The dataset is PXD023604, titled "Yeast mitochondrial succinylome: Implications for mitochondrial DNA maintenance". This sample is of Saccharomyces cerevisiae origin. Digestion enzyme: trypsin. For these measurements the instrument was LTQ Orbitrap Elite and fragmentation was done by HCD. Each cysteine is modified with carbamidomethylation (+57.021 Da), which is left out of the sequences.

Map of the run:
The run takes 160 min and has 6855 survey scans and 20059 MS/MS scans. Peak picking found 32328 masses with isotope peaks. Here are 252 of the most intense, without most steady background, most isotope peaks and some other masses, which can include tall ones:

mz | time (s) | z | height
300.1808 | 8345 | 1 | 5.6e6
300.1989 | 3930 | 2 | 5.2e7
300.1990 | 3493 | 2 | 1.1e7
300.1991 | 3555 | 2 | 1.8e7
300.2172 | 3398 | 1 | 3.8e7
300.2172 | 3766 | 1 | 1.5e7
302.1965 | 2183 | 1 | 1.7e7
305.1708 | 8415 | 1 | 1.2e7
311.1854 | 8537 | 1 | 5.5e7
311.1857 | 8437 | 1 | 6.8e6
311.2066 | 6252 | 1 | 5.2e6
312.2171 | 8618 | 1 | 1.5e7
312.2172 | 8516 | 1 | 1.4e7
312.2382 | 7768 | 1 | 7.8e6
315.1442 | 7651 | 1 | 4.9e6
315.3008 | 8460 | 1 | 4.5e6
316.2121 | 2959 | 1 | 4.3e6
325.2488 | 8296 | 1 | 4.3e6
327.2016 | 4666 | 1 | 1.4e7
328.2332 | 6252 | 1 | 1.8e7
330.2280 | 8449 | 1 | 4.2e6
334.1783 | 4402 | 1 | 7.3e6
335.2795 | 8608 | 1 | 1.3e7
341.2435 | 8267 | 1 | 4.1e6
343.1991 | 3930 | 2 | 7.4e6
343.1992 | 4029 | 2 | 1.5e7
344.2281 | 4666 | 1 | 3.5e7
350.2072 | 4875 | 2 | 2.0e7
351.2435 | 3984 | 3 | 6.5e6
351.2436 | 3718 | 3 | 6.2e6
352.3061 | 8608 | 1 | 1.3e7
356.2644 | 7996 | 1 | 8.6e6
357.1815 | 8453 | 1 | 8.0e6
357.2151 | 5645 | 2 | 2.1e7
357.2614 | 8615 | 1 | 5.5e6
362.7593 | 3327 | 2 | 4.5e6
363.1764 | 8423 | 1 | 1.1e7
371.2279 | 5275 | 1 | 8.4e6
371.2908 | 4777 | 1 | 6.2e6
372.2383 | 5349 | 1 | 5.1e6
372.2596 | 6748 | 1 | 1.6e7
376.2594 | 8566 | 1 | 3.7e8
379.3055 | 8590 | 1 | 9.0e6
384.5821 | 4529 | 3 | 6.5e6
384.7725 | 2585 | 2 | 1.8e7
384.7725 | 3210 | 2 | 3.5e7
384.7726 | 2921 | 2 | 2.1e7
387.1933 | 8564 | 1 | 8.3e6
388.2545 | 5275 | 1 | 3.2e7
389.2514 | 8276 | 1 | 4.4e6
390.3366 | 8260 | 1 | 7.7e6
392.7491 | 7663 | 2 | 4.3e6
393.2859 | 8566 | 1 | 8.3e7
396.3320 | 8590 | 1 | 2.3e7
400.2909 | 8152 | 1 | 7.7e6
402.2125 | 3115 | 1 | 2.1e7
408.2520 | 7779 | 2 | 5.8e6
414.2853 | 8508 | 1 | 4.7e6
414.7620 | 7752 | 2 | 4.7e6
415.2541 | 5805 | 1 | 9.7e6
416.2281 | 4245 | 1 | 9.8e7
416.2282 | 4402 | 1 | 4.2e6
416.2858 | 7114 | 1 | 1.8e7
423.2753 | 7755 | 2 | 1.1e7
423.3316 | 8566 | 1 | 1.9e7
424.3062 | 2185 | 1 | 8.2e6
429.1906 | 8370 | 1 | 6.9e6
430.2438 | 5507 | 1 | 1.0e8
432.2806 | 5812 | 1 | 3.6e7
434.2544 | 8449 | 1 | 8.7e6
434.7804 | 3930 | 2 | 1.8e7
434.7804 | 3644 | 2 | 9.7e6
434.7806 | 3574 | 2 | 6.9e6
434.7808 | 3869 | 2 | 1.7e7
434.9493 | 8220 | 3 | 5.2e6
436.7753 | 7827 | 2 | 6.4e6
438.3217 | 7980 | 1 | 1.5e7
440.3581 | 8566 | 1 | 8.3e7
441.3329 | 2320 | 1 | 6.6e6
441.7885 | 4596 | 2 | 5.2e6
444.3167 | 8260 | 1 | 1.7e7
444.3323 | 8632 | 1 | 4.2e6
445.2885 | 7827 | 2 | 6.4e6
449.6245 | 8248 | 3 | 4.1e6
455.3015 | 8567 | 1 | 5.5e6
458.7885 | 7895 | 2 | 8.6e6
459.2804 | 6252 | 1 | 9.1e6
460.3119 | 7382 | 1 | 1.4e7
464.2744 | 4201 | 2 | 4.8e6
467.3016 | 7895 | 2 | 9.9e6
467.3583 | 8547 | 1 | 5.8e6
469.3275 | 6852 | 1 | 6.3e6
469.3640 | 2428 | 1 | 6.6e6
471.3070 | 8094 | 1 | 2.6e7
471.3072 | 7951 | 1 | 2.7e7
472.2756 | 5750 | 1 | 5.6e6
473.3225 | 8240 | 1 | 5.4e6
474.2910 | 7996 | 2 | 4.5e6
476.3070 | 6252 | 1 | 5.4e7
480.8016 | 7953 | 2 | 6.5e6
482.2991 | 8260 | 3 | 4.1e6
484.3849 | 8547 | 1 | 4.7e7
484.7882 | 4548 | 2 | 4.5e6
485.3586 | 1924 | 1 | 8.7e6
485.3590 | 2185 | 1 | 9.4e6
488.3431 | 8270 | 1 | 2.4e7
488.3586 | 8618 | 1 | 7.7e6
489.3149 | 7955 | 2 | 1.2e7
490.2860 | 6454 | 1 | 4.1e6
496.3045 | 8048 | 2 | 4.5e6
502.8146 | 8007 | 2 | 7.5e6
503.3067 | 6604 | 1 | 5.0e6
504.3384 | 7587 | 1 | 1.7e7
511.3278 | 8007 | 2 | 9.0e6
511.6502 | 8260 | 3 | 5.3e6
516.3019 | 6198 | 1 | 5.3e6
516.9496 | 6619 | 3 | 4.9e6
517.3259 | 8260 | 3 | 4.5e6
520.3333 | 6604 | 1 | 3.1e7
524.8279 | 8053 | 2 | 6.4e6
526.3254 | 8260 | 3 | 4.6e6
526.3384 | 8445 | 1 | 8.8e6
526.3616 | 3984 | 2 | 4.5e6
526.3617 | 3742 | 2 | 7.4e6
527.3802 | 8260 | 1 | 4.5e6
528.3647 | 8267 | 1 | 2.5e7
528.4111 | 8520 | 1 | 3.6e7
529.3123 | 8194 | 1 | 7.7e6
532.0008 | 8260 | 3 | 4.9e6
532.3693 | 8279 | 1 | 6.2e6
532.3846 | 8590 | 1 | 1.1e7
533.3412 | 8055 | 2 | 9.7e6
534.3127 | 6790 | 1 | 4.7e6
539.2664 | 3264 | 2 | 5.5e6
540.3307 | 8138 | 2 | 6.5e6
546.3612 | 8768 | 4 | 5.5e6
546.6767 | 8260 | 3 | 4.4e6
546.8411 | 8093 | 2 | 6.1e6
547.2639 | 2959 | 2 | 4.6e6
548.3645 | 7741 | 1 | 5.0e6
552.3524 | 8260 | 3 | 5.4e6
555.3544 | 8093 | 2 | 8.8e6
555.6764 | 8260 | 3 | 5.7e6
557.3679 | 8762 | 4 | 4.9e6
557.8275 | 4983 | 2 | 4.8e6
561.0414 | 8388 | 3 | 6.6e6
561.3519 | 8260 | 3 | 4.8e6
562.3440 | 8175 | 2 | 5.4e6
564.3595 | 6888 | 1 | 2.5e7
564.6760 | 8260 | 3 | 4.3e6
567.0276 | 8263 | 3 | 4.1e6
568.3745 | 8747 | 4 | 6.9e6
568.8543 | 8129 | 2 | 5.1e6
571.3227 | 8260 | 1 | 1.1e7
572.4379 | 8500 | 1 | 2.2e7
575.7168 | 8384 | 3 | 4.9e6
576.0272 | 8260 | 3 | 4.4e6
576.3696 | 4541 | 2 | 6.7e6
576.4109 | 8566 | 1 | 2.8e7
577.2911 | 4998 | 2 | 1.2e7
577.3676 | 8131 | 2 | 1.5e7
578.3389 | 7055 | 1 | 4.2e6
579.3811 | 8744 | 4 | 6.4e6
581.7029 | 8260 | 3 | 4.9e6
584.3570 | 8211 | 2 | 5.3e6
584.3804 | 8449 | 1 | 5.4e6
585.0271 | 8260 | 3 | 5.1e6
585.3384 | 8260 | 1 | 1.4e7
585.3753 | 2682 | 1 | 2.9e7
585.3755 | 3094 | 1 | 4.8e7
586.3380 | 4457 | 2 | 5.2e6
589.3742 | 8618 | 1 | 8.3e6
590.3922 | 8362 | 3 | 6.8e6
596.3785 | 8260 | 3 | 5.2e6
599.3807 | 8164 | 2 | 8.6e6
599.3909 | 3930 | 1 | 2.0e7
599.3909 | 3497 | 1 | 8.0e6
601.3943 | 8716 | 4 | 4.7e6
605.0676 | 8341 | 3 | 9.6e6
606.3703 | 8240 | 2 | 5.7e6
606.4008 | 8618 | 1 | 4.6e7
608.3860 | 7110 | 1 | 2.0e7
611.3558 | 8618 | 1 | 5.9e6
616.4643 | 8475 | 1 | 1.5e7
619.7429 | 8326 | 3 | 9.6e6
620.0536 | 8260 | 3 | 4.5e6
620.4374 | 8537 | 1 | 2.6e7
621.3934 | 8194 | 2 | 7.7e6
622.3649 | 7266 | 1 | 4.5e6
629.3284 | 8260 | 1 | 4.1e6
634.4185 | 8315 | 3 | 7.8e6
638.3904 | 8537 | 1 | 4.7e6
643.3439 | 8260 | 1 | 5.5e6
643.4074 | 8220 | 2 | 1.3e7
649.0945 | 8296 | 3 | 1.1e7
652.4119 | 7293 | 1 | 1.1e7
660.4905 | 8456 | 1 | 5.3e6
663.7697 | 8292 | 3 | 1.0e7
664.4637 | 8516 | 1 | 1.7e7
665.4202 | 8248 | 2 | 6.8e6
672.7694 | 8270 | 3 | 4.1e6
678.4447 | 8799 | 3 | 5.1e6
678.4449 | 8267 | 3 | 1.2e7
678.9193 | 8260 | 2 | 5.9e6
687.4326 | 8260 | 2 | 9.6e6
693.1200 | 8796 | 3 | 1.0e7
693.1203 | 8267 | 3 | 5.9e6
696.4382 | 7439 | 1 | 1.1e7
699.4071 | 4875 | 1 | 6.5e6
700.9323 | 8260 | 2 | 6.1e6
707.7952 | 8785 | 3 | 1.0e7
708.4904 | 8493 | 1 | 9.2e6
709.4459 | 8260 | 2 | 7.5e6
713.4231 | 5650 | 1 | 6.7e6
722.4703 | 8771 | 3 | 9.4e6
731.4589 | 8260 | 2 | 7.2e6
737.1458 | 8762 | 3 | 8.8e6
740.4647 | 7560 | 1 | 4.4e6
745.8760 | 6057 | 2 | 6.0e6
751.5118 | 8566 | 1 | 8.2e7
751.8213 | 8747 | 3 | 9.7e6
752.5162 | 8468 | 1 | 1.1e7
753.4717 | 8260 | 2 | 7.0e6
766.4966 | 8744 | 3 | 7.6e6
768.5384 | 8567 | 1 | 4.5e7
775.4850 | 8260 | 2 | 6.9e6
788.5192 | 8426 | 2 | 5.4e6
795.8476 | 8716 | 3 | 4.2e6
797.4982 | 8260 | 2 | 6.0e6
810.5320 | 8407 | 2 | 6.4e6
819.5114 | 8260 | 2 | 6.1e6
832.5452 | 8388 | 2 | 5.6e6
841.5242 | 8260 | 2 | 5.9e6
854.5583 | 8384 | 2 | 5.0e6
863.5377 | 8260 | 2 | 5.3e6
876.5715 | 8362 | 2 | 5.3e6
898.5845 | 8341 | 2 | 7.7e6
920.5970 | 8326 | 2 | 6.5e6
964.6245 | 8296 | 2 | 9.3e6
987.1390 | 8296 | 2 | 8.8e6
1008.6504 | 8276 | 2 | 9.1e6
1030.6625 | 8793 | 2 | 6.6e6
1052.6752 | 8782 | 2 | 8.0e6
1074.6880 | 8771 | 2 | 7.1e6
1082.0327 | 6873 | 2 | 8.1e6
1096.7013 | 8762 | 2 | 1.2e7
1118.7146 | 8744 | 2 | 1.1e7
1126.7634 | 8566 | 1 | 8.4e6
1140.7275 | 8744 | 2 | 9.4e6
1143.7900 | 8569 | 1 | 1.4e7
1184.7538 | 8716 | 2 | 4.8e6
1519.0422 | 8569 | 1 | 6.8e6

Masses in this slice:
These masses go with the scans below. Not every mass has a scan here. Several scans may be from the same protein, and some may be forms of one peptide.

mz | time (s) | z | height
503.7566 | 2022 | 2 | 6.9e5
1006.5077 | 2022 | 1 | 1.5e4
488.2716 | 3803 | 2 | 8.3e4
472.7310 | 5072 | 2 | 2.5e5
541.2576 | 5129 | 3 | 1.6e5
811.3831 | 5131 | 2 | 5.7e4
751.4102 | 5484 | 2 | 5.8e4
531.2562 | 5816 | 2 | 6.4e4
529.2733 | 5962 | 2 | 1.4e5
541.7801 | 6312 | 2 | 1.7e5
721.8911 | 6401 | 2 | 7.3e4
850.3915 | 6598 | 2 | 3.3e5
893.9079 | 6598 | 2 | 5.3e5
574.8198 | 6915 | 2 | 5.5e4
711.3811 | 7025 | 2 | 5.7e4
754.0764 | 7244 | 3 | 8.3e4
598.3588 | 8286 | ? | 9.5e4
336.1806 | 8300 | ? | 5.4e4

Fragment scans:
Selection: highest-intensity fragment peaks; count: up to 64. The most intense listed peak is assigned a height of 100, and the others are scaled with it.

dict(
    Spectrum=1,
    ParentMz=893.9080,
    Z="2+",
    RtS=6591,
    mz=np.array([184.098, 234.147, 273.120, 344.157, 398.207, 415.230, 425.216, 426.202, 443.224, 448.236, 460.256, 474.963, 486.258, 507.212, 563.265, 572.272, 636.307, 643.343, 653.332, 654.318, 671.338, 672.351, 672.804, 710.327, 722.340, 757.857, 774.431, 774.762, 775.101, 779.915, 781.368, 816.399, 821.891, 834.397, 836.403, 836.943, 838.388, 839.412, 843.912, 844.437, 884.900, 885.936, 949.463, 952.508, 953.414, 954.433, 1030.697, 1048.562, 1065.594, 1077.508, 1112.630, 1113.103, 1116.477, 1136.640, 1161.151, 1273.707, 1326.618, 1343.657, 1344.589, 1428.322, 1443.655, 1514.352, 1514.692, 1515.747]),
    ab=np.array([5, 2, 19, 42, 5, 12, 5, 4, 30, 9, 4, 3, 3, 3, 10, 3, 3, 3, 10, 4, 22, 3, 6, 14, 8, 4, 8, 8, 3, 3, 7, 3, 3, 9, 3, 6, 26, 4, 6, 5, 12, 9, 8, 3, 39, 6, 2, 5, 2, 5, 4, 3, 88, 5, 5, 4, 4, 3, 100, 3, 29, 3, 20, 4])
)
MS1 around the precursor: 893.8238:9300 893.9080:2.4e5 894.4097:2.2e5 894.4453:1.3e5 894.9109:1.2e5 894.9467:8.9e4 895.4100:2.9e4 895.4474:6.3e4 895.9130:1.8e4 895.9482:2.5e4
Ions assigned: 448.236 = y3 +CLR | 563.265 = y4 +D | 710.327 = y5 +F | 781.368 = y6 +A | 838.388 = y7 +G | 953.414 = y8 +D | 1116.477 = y9 +Y | 1344.589 = y10 +K[Succinyl] | 672.804 = y10++ | 1443.655 = y11 +V | 722.340 = y11++ | 1514.692 = y12 +A | 757.857 = y12++ | 821.891 = y13++ +Q | 273.120 = b3 +SGQ | 344.157 = b4 +A | 443.224 = b5 +V | 671.338 = b6 +K[Succinyl] | 834.397 = b7 +Y | 425.216 = b5-H2O | 426.202 = b5-NH3 | 653.332 = b6-H2O | 654.318 = b6-NH3 | 816.399 = b7-H2O | 415.230 = a5 | 643.343 = a6 | 884.900 = precursor-H2O++ | 507.212 = internal-K[Succinyl]YD
Top hit: SGQAVK[Succinyl]YDGAFDCLR, highly likely, 90%

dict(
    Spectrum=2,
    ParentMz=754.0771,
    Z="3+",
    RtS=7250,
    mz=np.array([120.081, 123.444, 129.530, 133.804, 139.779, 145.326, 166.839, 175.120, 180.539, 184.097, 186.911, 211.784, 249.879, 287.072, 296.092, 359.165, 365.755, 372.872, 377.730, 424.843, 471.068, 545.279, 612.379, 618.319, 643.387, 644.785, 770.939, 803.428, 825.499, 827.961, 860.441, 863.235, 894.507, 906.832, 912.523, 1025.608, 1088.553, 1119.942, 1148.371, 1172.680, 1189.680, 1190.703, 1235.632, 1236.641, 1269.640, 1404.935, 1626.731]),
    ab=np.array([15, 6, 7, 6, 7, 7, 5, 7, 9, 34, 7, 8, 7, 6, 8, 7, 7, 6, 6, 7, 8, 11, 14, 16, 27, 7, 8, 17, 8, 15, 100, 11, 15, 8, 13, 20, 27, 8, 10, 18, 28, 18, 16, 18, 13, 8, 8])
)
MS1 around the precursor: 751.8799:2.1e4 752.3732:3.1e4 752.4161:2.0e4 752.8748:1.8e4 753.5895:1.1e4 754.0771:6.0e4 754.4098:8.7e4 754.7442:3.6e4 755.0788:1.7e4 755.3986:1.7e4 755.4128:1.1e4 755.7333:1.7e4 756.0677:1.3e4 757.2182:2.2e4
Ions assigned: 175.120 = y1 +R | 643.387 = y6 | 803.428 = y7 +C | 860.441 = y8 +G | 1088.553 = y9 +K[Succinyl] | 1235.632 = y10 +F | 618.319 = y10++ | 612.379 = b6 | 825.499 = b9 +GVG | 912.523 = b10 +S | 1025.608 = b11 +L | 1172.680 = b12 +F | 894.507 = b10-H2O | 120.081 = imm F | 1236.641 = y10 isotope
Top hit: KIVAAEGVGSLFK[Succinyl]GCGANILR, highly likely, 90%

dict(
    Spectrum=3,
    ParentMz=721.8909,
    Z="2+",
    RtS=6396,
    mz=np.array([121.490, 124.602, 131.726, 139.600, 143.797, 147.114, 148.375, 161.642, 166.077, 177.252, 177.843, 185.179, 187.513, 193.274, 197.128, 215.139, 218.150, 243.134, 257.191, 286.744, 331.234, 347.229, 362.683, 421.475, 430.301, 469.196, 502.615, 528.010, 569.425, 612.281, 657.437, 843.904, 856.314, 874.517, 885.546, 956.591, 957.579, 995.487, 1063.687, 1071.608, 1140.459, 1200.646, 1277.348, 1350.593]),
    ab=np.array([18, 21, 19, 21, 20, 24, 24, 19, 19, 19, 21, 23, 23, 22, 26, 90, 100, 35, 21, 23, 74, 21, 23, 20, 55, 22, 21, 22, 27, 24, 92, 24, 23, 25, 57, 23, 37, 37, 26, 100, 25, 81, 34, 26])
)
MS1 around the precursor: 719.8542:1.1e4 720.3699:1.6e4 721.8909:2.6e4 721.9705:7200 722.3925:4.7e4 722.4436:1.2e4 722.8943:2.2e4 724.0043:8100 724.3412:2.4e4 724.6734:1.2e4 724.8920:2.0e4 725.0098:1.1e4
Ions assigned: 147.114 = y1 +K | 218.150 = y2 +A | 331.234 = y3 +I | 430.301 = y4 +V | 657.437 = y6 +NI | 885.546 = y7 +K[Succinyl] | 956.591 = y8 +A | 1071.608 = y9 +D | 1200.646 = y10 +E | 243.134 = b2 +EL | 469.196 = b4-H2O | 995.487 = b8-H2O | 215.139 = a2
Top hit: ELEDAK[Succinyl]NIVIAK, almost certain, 99%

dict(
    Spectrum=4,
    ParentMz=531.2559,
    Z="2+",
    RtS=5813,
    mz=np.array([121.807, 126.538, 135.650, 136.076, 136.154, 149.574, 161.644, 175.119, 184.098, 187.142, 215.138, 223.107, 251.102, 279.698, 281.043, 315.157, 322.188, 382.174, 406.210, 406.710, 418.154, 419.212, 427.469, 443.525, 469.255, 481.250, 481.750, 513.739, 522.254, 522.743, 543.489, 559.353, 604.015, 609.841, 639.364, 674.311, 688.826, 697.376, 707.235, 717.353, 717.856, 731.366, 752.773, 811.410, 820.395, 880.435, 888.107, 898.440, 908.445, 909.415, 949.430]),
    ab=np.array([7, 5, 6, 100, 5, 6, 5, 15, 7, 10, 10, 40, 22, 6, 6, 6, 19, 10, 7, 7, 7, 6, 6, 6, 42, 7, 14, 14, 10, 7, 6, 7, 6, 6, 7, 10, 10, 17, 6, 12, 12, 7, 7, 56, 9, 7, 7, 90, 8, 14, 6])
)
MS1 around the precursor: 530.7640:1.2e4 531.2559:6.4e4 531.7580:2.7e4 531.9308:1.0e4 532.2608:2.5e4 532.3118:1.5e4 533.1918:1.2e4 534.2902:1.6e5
Ions assigned: 175.119 = y1 +R | 322.188 = y2 +F | 469.255 = y3 +F | 697.376 = y4 +K[Succinyl] | 811.410 = y5 +N | 406.210 = y5++ | 898.440 = y6 +S | 251.102 = b2 +YS | 880.435 = y6-H2O | 223.107 = a2 | 522.254 = precursor-H2O++ | 522.743 = precursor-NH3++ | 136.076 = imm Y | 406.710 = y5++ isotope
Top hit: YSNK[Succinyl]FFR, almost certain, 99%

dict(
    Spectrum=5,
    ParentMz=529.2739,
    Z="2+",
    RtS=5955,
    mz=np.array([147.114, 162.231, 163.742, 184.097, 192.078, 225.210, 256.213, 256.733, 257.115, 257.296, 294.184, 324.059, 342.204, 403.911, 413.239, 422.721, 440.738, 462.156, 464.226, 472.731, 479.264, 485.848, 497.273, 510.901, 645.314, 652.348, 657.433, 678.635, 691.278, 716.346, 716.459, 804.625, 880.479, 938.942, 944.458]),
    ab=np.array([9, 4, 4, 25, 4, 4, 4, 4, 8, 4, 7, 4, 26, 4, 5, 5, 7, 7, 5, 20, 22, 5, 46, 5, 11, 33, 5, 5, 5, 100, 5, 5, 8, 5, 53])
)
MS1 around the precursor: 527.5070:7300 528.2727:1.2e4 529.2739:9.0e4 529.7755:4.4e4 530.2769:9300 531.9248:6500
Ions assigned: 147.114 = y1 +K | 294.184 = y2 +F | 645.314 = y5 +M[Oxidation]FG | 716.346 = y6 +A | 944.458 = y7 +K[Succinyl] | 472.731 = y7++ | 342.204 = b2 +IK[Succinyl] | 413.239 = b3 +A | 652.348 = y6-CH4SO | 464.226 = y7-NH3++ | 497.273 = precursor-CH4SO++
Top hit: IK[Succinyl]AM[Oxidation]FGFK, almost certain, 99%

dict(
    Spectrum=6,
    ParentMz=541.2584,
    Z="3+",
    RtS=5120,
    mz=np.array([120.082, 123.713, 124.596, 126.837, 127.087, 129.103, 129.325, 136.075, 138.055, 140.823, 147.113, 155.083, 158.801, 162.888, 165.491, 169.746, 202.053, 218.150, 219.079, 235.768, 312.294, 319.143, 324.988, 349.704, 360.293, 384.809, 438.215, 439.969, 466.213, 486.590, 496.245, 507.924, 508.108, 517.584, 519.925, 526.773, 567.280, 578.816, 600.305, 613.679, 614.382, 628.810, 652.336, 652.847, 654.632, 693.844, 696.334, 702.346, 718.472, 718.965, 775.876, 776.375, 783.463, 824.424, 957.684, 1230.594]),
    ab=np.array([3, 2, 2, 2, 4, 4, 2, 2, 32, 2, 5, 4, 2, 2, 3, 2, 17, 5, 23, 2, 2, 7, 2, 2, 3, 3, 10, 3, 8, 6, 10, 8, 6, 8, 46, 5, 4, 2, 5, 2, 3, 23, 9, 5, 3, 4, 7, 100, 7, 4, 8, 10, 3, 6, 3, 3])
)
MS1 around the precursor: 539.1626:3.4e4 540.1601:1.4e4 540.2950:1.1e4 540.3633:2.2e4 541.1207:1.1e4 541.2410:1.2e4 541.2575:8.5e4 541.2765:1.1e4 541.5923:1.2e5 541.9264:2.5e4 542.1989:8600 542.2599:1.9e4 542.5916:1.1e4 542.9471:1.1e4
Ions assigned: 147.113 = y1 +K | 218.150 = y2 +A | 567.280 = y5 +EGY | 696.334 = y6 +E | 824.424 = y7 +K | 526.773 = y8++ +K[Succinyl] | 600.305 = y9++ +F | 628.810 = y10++ +G | 702.346 = y11++ +F | 775.876 = y12++ +M[Oxidation] | 517.584 = y12+++ | 219.079 = b2 +AM[Oxidation] | 129.103 = y1-H2O | 693.844 = y11-NH3++ | 155.083 = b2-CH4SO | 519.925 = precursor-CH4SO+++ | 120.082 = imm F | 136.075 = imm Y | 776.375 = y12++ isotope
Top hit: AM[Oxidation]FGFK[Succinyl]KEEGYAK, highly likely, 90% or AM[Oxidation]FGFKK[Succinyl]EEGYAK, less likely, 5%

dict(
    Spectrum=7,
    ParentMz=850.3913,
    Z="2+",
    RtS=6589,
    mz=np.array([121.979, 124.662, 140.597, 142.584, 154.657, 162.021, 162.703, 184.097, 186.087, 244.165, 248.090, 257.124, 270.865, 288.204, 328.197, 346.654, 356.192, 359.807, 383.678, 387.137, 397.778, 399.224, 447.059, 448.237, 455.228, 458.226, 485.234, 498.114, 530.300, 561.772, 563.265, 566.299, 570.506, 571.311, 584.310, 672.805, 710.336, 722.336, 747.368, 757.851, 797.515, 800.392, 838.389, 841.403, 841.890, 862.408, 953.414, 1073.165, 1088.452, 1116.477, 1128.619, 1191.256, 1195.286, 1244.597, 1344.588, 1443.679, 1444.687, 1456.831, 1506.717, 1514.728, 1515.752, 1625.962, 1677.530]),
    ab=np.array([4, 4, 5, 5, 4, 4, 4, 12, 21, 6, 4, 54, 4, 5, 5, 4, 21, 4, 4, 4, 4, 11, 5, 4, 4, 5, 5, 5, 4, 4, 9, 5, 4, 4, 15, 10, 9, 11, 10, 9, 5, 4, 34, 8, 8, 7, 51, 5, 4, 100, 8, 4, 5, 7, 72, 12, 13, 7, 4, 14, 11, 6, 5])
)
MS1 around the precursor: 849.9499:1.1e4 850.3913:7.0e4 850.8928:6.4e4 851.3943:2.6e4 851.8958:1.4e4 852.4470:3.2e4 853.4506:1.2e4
Against scan 1, the neutral mass is about 87.03 Da lighter. The two peak together, so the shorter may have broken off the longer in the ion source. The peaks in common include scan 1's y7, y8, y9, y10, y10++, y11, y11++ and y12++. Shifted by that mass: that scan's b3 to 186.087 (b2 here), b4 to 257.124 (b3 here), b5 to 356.192 (b4 here), b6 to 584.310 (b5 here), b7 to 747.368 (b6 here).
Ions assigned: 288.204 = y2 +LR | 448.237 = y3 +C | 563.265 = y4 +D | 710.336 = y5 +F | 838.389 = y7 +GA | 953.414 = y8 +D | 1116.477 = y9 +Y | 1344.588 = y10 +K[Succinyl] | 672.805 = y10++ | 1443.679 = y11 +V | 722.336 = y11++ | 757.851 = y12++ +A | 186.087 = b2 +GQ | 257.124 = b3 +A | 356.192 = b4 +V | 584.310 = b5 +K[Succinyl] | 747.368 = b6 +Y | 862.408 = b7 +D | 566.299 = b5-H2O | 328.197 = a4 | 841.890 = precursor-NH3++ | 399.224 = internal-AVK[Succinyl] | 1444.687 = y11 isotope
Top hit: GQAVK[Succinyl]YDGAFDCLR, highly likely, 90%

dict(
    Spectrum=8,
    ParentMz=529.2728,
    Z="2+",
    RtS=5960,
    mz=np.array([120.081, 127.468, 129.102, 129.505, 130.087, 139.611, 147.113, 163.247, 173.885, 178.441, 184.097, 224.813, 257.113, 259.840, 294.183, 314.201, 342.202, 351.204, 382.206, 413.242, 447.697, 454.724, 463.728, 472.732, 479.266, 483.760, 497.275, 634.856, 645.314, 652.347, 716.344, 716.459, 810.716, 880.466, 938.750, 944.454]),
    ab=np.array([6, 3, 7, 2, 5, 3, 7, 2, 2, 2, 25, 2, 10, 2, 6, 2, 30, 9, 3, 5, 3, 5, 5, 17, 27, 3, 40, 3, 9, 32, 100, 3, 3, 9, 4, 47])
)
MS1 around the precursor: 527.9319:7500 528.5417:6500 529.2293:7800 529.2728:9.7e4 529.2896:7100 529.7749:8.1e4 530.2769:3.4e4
The same precursor as scan 5 and at about the same time. The peaks in common include that scan's b2, b3, y1, y2, y5, y6, y7 and y7++.
Ions assigned: 147.113 = y1 +K | 294.183 = y2 +F | 351.204 = y3 +G | 645.314 = y5 +M[Oxidation]F | 716.344 = y6 +A | 944.454 = y7 +K[Succinyl] | 472.732 = y7++ | 342.202 = b2 +IK[Succinyl] | 413.242 = b3 +A | 129.102 = y1-H2O | 130.087 = y1-NH3 | 652.347 = y6-CH4SO | 497.275 = precursor-CH4SO++ | 120.081 = imm F
Top hit: IK[Succinyl]AM[Oxidation]FGFK, almost certain, 99%

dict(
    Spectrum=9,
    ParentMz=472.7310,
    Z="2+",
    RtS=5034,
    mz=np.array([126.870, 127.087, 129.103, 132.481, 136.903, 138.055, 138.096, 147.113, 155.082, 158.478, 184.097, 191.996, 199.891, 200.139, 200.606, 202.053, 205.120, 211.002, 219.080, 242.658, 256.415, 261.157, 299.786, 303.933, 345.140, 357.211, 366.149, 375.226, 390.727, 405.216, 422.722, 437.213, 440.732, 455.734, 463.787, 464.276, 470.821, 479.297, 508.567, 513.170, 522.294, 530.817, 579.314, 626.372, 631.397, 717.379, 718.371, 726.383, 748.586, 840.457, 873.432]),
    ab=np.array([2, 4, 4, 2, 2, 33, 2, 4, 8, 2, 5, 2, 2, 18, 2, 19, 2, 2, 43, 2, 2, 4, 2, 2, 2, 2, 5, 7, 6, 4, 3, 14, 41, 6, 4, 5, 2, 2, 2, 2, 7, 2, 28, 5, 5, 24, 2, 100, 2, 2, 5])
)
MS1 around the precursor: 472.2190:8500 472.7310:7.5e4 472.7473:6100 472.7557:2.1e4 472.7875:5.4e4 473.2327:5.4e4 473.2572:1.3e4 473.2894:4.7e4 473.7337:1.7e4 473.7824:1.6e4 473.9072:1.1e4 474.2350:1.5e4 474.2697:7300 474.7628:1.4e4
Relative to scan 6, this peptide measures about 677.31 Da lighter. Recurring here: that scan's b2 and y1. Moved by the same mass, divided by the ion's charge: that scan's y12++ to 437.213 (y6++ here).
Ions assigned: 147.113 = y1 +K | 375.226 = y2 +K[Succinyl] | 522.294 = y3 +F | 579.314 = y4 +G | 726.383 = y5 +F | 437.213 = y6++ +M[Oxidation] | 219.080 = b2 +AM[Oxidation] | 366.149 = b3 +F | 129.103 = y1-H2O | 357.211 = y2-H2O | 405.216 = y6-CH4SO++ | 155.082 = b2-CH4SO | 440.732 = precursor-CH4SO++
Top hit: AM[Oxidation]FGFK[Succinyl]K, almost certain, 99%

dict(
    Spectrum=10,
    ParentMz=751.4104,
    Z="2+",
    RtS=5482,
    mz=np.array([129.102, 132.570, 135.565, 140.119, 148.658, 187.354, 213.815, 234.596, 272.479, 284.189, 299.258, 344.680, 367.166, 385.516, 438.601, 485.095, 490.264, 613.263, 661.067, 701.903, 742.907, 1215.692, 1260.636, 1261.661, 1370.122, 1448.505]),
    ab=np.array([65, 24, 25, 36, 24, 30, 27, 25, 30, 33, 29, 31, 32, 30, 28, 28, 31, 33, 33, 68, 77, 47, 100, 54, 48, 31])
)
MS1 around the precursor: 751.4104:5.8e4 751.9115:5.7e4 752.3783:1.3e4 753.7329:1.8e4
Ions assigned: -
Top hit: no peptide assigned

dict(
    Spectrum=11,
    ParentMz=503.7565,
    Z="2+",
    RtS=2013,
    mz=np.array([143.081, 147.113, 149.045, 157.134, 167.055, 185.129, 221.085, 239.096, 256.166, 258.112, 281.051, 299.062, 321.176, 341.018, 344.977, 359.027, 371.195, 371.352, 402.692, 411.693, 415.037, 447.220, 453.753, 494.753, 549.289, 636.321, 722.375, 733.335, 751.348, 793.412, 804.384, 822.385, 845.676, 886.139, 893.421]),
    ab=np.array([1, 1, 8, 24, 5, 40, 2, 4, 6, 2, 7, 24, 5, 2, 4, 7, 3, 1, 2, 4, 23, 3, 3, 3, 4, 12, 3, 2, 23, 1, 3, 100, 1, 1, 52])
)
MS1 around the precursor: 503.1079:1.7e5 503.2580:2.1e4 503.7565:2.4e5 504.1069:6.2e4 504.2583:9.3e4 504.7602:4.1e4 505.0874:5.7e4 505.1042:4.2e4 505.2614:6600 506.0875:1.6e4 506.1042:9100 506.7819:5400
Ions assigned: 147.113 = y1 +K | 321.176 = y3 +SS | 549.289 = y4 +K[Succinyl] | 636.321 = y5 +S | 751.348 = y6 +D | 822.385 = y7 +A | 411.693 = y7++ | 893.421 = y8 +A | 185.129 = b2 +LA | 256.166 = b3 +A | 371.195 = b4 +D | 733.335 = y6-H2O | 402.692 = y7-H2O++ | 157.134 = a2 | 494.753 = precursor-H2O++ | 143.081 = internal-AA
Top hit: LAADSK[Succinyl]SSK, almost certain, 99%

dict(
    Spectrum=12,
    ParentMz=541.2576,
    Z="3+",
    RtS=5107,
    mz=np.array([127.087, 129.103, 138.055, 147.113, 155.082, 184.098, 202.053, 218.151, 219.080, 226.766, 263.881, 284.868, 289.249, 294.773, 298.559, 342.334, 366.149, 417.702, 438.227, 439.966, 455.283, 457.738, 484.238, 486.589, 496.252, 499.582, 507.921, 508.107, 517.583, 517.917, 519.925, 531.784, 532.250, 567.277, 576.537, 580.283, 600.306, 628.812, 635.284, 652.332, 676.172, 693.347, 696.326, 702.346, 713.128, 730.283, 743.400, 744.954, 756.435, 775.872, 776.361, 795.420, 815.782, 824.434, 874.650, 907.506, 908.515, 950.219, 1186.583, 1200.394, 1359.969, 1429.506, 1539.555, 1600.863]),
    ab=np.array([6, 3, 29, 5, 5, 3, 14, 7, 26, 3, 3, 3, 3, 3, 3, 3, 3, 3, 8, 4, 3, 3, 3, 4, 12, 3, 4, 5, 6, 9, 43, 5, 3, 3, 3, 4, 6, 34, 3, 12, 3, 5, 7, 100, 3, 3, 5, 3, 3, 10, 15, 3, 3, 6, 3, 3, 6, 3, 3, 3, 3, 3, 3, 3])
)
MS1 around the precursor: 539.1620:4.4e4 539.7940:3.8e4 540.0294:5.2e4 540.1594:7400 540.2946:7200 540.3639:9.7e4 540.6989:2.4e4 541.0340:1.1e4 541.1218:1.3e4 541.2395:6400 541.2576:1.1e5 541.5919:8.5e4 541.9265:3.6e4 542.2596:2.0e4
Same precursor as scan 6 and at about the same time. A modification may sit on another residue here, which would move the fragments between the two sites. Shared peaks include that scan's y2, y5, y6, y9++, y10++, y11++, y12++ and y12+++.
Ions assigned: 147.113 = y1 +K | 218.151 = y2 +A | 438.227 = y4 +GY | 567.277 = y5 +E | 696.326 = y6 +E | 600.306 = y9++ +FKK[Succinyl] | 628.812 = y10++ +G | 702.346 = y11++ +F | 775.872 = y12++ +M[Oxidation] | 517.583 = y12+++ | 219.080 = b2 +AM[Oxidation] | 366.149 = b3 +F | 129.103 = y1-H2O | 693.347 = y11-H2O++ | 155.082 = b2-CH4SO | 519.925 = precursor-CH4SO+++ | 517.917 = y12+++ isotope
Top hit: AM[Oxidation]FGFKK[Succinyl]EEGYAK, about even, 55% or AM[Oxidation]FGFK[Succinyl]KEEGYAK, about even, 45%

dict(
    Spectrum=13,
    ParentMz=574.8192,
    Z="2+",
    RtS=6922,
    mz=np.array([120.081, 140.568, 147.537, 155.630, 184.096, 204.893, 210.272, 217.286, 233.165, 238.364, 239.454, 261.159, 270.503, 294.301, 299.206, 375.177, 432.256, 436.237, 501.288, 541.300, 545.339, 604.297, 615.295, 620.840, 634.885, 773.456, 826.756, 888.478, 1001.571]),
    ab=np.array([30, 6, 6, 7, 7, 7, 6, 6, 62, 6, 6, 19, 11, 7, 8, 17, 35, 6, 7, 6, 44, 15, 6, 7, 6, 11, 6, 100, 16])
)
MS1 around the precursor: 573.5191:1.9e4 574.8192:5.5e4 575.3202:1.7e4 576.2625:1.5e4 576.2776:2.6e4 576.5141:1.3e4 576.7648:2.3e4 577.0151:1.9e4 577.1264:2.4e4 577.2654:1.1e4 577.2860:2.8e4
Ions assigned: 432.256 = y4 | 545.339 = y5 +L | 773.456 = y6 +K[Succinyl] | 888.478 = y7 +D | 1001.571 = y8 +L | 501.288 = y8++ | 261.159 = b2 +FL | 604.297 = b4 +DK[Succinyl] | 233.165 = a2 | 120.081 = imm F
Top hit: FLDK[Succinyl]LGLSR, almost certain, 99%

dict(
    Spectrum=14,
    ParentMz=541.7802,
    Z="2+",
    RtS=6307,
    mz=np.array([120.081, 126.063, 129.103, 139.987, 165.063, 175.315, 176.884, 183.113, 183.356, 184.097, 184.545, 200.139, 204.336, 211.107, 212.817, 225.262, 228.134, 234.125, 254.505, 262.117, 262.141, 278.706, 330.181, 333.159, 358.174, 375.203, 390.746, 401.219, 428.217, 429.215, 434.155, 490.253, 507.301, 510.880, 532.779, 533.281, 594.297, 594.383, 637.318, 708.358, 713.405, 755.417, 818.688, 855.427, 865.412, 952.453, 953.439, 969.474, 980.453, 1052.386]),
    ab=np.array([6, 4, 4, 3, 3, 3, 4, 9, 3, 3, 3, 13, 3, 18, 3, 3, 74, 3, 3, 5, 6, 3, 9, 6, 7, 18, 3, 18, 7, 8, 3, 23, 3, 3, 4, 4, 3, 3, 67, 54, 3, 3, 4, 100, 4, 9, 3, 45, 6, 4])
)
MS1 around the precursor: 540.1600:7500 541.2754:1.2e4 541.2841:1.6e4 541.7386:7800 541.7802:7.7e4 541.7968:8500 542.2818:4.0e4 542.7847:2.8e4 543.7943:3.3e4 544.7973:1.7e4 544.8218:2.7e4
Ions assigned: 262.141 = y2 +DK | 490.253 = y3 +K[Succinyl] | 637.318 = y4 +F | 708.358 = y5 +A | 855.427 = y6 +F | 428.217 = y6++ | 969.474 = y7 +N | 228.134 = b2 +LN | 375.203 = b3 +F | 129.103 = y1-H2O | 952.453 = y7-NH3 | 211.107 = b2-NH3 | 358.174 = b3-NH3 | 429.215 = b4-NH3 | 200.139 = a2 | 532.779 = precursor-H2O++ | 234.125 = internal-NF-CO | 262.117 = internal-NF | 333.159 = internal-NFA | 594.297 = internal-FAFK[Succinyl] | 120.081 = imm F | 533.281 = precursor-H2O++ isotope
Top hit: LNFAFK[Succinyl]DK, highly likely, 85% or other, less likely, 15%

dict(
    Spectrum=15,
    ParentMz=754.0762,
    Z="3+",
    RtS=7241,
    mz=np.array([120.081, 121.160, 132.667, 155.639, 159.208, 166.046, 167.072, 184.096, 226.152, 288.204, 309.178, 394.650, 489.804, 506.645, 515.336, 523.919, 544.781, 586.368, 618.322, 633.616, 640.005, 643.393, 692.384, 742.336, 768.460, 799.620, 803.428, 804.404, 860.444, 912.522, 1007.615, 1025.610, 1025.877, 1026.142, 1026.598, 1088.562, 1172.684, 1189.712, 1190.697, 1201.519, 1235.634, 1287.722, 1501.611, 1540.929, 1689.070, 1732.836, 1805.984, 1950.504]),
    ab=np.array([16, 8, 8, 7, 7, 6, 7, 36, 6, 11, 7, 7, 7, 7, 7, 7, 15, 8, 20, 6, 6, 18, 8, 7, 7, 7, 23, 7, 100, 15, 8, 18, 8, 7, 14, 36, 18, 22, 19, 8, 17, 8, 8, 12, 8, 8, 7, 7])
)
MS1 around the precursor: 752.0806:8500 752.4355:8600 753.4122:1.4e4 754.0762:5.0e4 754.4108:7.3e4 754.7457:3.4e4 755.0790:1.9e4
The same precursor as scan 2 and at about the same time. Recurring here: scan 2's b11, b12, y6, y7, y8, y9, y10 and y10++.
Ions assigned: 288.204 = y2 +LR | 515.336 = y4 +NI | 586.368 = y5 +A | 643.393 = y6 +G | 803.428 = y7 +C | 860.444 = y8 +G | 1088.562 = y9 +K[Succinyl] | 544.781 = y9++ | 1235.634 = y10 +F | 618.322 = y10++ | 768.460 = b8 | 912.522 = b10 +GS | 1025.610 = b11 +L | 1172.684 = b12 +F | 1007.615 = b11-H2O | 692.384 = b13-NH3++ | 120.081 = imm F
Top hit: KIVAAEGVGSLFK[Succinyl]GCGANILR, almost certain, 99%

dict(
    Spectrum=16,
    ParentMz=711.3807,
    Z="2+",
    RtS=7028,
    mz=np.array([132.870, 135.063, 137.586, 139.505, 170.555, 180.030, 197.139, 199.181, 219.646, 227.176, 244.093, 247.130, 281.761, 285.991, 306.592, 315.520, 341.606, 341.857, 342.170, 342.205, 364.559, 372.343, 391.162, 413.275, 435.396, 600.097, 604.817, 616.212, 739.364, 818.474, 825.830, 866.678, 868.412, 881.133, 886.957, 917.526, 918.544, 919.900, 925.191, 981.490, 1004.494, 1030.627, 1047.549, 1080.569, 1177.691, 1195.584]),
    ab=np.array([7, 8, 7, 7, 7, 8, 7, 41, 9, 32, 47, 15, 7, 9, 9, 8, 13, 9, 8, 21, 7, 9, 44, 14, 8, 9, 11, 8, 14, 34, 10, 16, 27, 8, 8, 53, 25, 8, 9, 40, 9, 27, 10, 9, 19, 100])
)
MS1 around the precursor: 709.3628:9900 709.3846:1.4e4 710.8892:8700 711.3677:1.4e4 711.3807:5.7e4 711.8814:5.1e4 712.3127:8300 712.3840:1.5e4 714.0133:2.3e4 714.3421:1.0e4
Ions assigned: 247.130 = y1 +K[Succinyl] | 739.364 = y5 | 868.412 = y6 +E | 981.490 = y7 +L | 1080.569 = y8 +V | 1195.584 = y9 +D | 227.176 = b2 +LI | 342.205 = b3 +D | 199.181 = a2
Top hit: LIDVLEKYSNK[Succinyl], highly likely, 95%

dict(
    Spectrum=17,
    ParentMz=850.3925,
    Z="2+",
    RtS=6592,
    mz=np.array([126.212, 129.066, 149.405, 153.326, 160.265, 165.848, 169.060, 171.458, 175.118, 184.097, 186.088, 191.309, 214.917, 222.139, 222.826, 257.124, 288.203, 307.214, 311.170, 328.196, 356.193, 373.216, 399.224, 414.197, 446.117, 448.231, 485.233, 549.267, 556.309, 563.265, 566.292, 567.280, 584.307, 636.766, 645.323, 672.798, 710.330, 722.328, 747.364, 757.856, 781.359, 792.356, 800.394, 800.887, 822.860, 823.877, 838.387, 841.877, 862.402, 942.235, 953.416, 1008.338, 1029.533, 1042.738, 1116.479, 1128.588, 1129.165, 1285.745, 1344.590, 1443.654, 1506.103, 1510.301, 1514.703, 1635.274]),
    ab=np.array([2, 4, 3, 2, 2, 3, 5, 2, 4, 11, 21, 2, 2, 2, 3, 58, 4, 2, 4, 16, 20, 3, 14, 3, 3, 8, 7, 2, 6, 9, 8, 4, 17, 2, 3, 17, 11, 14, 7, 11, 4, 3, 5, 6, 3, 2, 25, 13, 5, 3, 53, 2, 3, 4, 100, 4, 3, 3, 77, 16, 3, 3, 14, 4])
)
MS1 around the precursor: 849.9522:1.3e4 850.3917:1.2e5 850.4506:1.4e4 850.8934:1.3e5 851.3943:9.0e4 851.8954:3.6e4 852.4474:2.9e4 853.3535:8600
Same precursor as scan 7 and at about the same time. Recurring here: that scan's y7, y8, y9, y10, y10++, y11, y11++ and y12++.
Ions assigned: 175.118 = y1 +R | 288.203 = y2 +L | 448.231 = y3 +C | 563.265 = y4 +D | 710.330 = y5 +F | 781.359 = y6 +A | 838.387 = y7 +G | 953.416 = y8 +D | 1116.479 = y9 +Y | 1344.590 = y10 +K[Succinyl] | 672.798 = y10++ | 1443.654 = y11 +V | 722.328 = y11++ | 1514.703 = y12 +A | 757.856 = y12++ | 186.088 = b2 +GQ | 257.124 = b3 +A | 356.193 = b4 +V | 584.307 = b5 +K[Succinyl] | 747.364 = b6 +Y | 862.402 = b7 +D | 169.060 = b2-NH3 | 566.292 = b5-H2O | 567.280 = b5-NH3 | 328.196 = a4 | 556.309 = a5 | 841.877 = precursor-NH3++ | 129.066 = internal-GA | 399.224 = internal-AVK[Succinyl]
Top hit: GQAVK[Succinyl]YDGAFDCLR, highly likely, 90%

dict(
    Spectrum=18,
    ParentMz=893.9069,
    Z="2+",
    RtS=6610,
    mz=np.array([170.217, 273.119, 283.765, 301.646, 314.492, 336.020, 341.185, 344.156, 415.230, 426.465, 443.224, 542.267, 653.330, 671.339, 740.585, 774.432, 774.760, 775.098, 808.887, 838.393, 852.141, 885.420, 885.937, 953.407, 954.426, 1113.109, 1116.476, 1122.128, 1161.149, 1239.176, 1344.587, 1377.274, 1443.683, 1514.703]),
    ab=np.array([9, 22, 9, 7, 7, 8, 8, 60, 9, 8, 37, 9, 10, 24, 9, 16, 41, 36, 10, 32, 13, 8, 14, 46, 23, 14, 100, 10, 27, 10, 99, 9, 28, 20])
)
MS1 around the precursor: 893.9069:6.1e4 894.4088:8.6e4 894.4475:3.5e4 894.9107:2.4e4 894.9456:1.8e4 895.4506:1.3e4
Ions assigned: 838.393 = y7 | 953.407 = y8 +D | 1116.476 = y9 +Y | 1344.587 = y10 +K[Succinyl] | 1443.683 = y11 +V | 1514.703 = y12 +A | 273.119 = b3 +SGQ | 344.156 = b4 +A | 443.224 = b5 +V | 671.339 = b6 +K[Succinyl] | 653.330 = b6-H2O | 415.230 = a5
Top hit: SGQAVK[Succinyl]YDGAFDCLR, about even, 40% or other, about even, 60%

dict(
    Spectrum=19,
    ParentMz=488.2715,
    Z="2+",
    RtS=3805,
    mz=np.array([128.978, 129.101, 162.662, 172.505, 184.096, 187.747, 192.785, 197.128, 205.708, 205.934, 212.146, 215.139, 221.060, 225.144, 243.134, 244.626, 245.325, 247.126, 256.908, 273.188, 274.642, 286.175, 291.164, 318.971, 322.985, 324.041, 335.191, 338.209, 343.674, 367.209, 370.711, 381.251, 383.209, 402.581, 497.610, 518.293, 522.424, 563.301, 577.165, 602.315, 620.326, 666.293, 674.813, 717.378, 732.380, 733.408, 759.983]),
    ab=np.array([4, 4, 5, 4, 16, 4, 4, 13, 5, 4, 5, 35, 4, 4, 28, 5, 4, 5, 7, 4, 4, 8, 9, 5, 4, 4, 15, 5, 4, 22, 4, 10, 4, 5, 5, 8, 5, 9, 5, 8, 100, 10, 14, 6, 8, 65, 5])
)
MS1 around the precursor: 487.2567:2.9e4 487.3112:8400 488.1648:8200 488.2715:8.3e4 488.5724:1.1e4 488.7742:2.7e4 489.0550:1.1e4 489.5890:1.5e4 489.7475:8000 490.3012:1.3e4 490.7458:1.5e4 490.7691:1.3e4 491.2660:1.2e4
Ions assigned: 335.191 = y3 +STK | 563.301 = y4 +K[Succinyl] | 620.326 = y5 +G | 733.408 = y6 +I | 367.209 = y6++ | 243.134 = b2 +EL | 129.101 = y1-H2O | 602.315 = y5-H2O | 338.209 = b3-H2O | 215.139 = a2
Top hit: ELIGK[Succinyl]STK, more likely than not, 80% or ELIGKSTK[Succinyl], less likely, 15%

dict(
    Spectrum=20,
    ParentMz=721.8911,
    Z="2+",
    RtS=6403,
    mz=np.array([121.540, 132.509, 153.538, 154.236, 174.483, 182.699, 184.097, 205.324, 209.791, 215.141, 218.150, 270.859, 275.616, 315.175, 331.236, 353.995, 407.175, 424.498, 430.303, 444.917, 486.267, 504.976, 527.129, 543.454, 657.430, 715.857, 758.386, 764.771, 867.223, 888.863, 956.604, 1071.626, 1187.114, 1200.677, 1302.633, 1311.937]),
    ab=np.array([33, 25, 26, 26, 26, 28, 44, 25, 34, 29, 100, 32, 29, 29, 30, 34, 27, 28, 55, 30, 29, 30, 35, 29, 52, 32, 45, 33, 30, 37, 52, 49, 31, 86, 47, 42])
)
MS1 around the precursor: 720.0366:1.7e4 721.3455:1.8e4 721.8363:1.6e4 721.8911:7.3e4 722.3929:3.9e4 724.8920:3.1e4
The same precursor as scan 3 and at about the same time. The peaks in common include that scan's y2, y3, y4 and y6.
Ions assigned: 218.150 = y2 +AK | 331.236 = y3 +I | 430.303 = y4 +V | 657.430 = y6 +NI | 215.141 = a2
Top hit: ELEDAK[Succinyl]NIVIAK, highly likely, 90%

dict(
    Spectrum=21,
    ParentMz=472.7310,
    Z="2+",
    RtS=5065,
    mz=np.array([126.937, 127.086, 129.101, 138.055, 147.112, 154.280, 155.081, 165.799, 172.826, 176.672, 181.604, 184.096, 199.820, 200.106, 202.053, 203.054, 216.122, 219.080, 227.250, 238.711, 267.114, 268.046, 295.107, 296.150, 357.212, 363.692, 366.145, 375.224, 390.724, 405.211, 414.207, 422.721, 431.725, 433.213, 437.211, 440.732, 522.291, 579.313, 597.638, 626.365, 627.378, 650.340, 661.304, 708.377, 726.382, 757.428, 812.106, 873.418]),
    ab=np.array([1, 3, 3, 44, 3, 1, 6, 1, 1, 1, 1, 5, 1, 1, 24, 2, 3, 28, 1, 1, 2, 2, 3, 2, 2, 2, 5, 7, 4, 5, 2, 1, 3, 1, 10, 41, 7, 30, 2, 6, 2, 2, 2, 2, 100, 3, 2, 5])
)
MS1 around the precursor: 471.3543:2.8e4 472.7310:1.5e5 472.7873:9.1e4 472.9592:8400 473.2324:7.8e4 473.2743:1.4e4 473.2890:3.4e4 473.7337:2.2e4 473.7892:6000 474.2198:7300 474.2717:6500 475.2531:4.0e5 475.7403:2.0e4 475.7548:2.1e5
The same precursor as scan 9. Shared peaks include scan 9's b2, b3, y1, y2, y3, y4, y5 and y6++.
Ions assigned: 147.112 = y1 +K | 375.224 = y2 +K[Succinyl] | 522.291 = y3 +F | 579.313 = y4 +G | 726.382 = y5 +F | 363.692 = y5++ | 873.418 = y6 +M[Oxidation] | 437.211 = y6++ | 219.080 = b2 +AM[Oxidation] | 366.145 = b3 +F | 129.101 = y1-H2O | 357.212 = y2-H2O | 405.211 = y6-CH4SO++ | 155.081 = b2-CH4SO | 440.732 = precursor-CH4SO++
Top hit: AM[Oxidation]FGFK[Succinyl]K, almost certain, 98%

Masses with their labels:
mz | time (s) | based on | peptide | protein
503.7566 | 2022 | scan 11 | LAADSK[Succinyl]SSK | PET9
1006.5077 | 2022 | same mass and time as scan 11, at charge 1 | LAADSK[Succinyl]SSK | PET9
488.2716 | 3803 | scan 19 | ELIGK[Succinyl]STK (site uncertain) | RSM26
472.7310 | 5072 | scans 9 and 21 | AM[Oxidation]FGFK[Succinyl]K | PET9
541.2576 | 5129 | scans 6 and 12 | AM[Oxidation]FGFK[Succinyl]KEEGYAK (site uncertain) | PET9
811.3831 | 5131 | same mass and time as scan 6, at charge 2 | AM[Oxidation]FGFK[Succinyl]KEEGYAK (site uncertain) | PET9
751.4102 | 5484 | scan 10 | not assigned | -
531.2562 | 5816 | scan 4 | YSNK[Succinyl]FFR | MSS116
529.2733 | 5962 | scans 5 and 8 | IK[Succinyl]AM[Oxidation]FGFK | PET9
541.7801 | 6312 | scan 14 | LNFAFK[Succinyl]DK | PET9 (or a close relative)
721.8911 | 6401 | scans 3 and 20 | ELEDAK[Succinyl]NIVIAK | MSS116
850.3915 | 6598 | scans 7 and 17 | GQAVK[Succinyl]YDGAFDCLR | PET9
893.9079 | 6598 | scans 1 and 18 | SGQAVK[Succinyl]YDGAFDCLR | PET9
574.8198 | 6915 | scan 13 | FLDK[Succinyl]LGLSR | MSS116
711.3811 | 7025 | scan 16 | LIDVLEKYSNK[Succinyl] | MSS116
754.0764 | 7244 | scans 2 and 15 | KIVAAEGVGSLFK[Succinyl]GCGANILR | PET9
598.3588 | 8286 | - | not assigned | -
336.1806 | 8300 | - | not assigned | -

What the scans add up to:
- Scans 1, 2, 5, 6, 7, 8, 9, 11, 12, 14, 15, 17 and 21: 8 peptides of ADP,ATP carrier protein 2 (PET9, P18239). These scans cover residues 103-125, 155-163 and 259-294 of its 318 residues. 1 of the peptides could also come from a close relative. Scan 18 may belong here too.
- Scans 3, 4, 13, 16 and 20: 4 peptides of ATP-dependent RNA helicase MSS116, mitochondrial (MSS116, P15424). These scans cover residues 246-259, 490-501 and 576-584 of its 664 residues.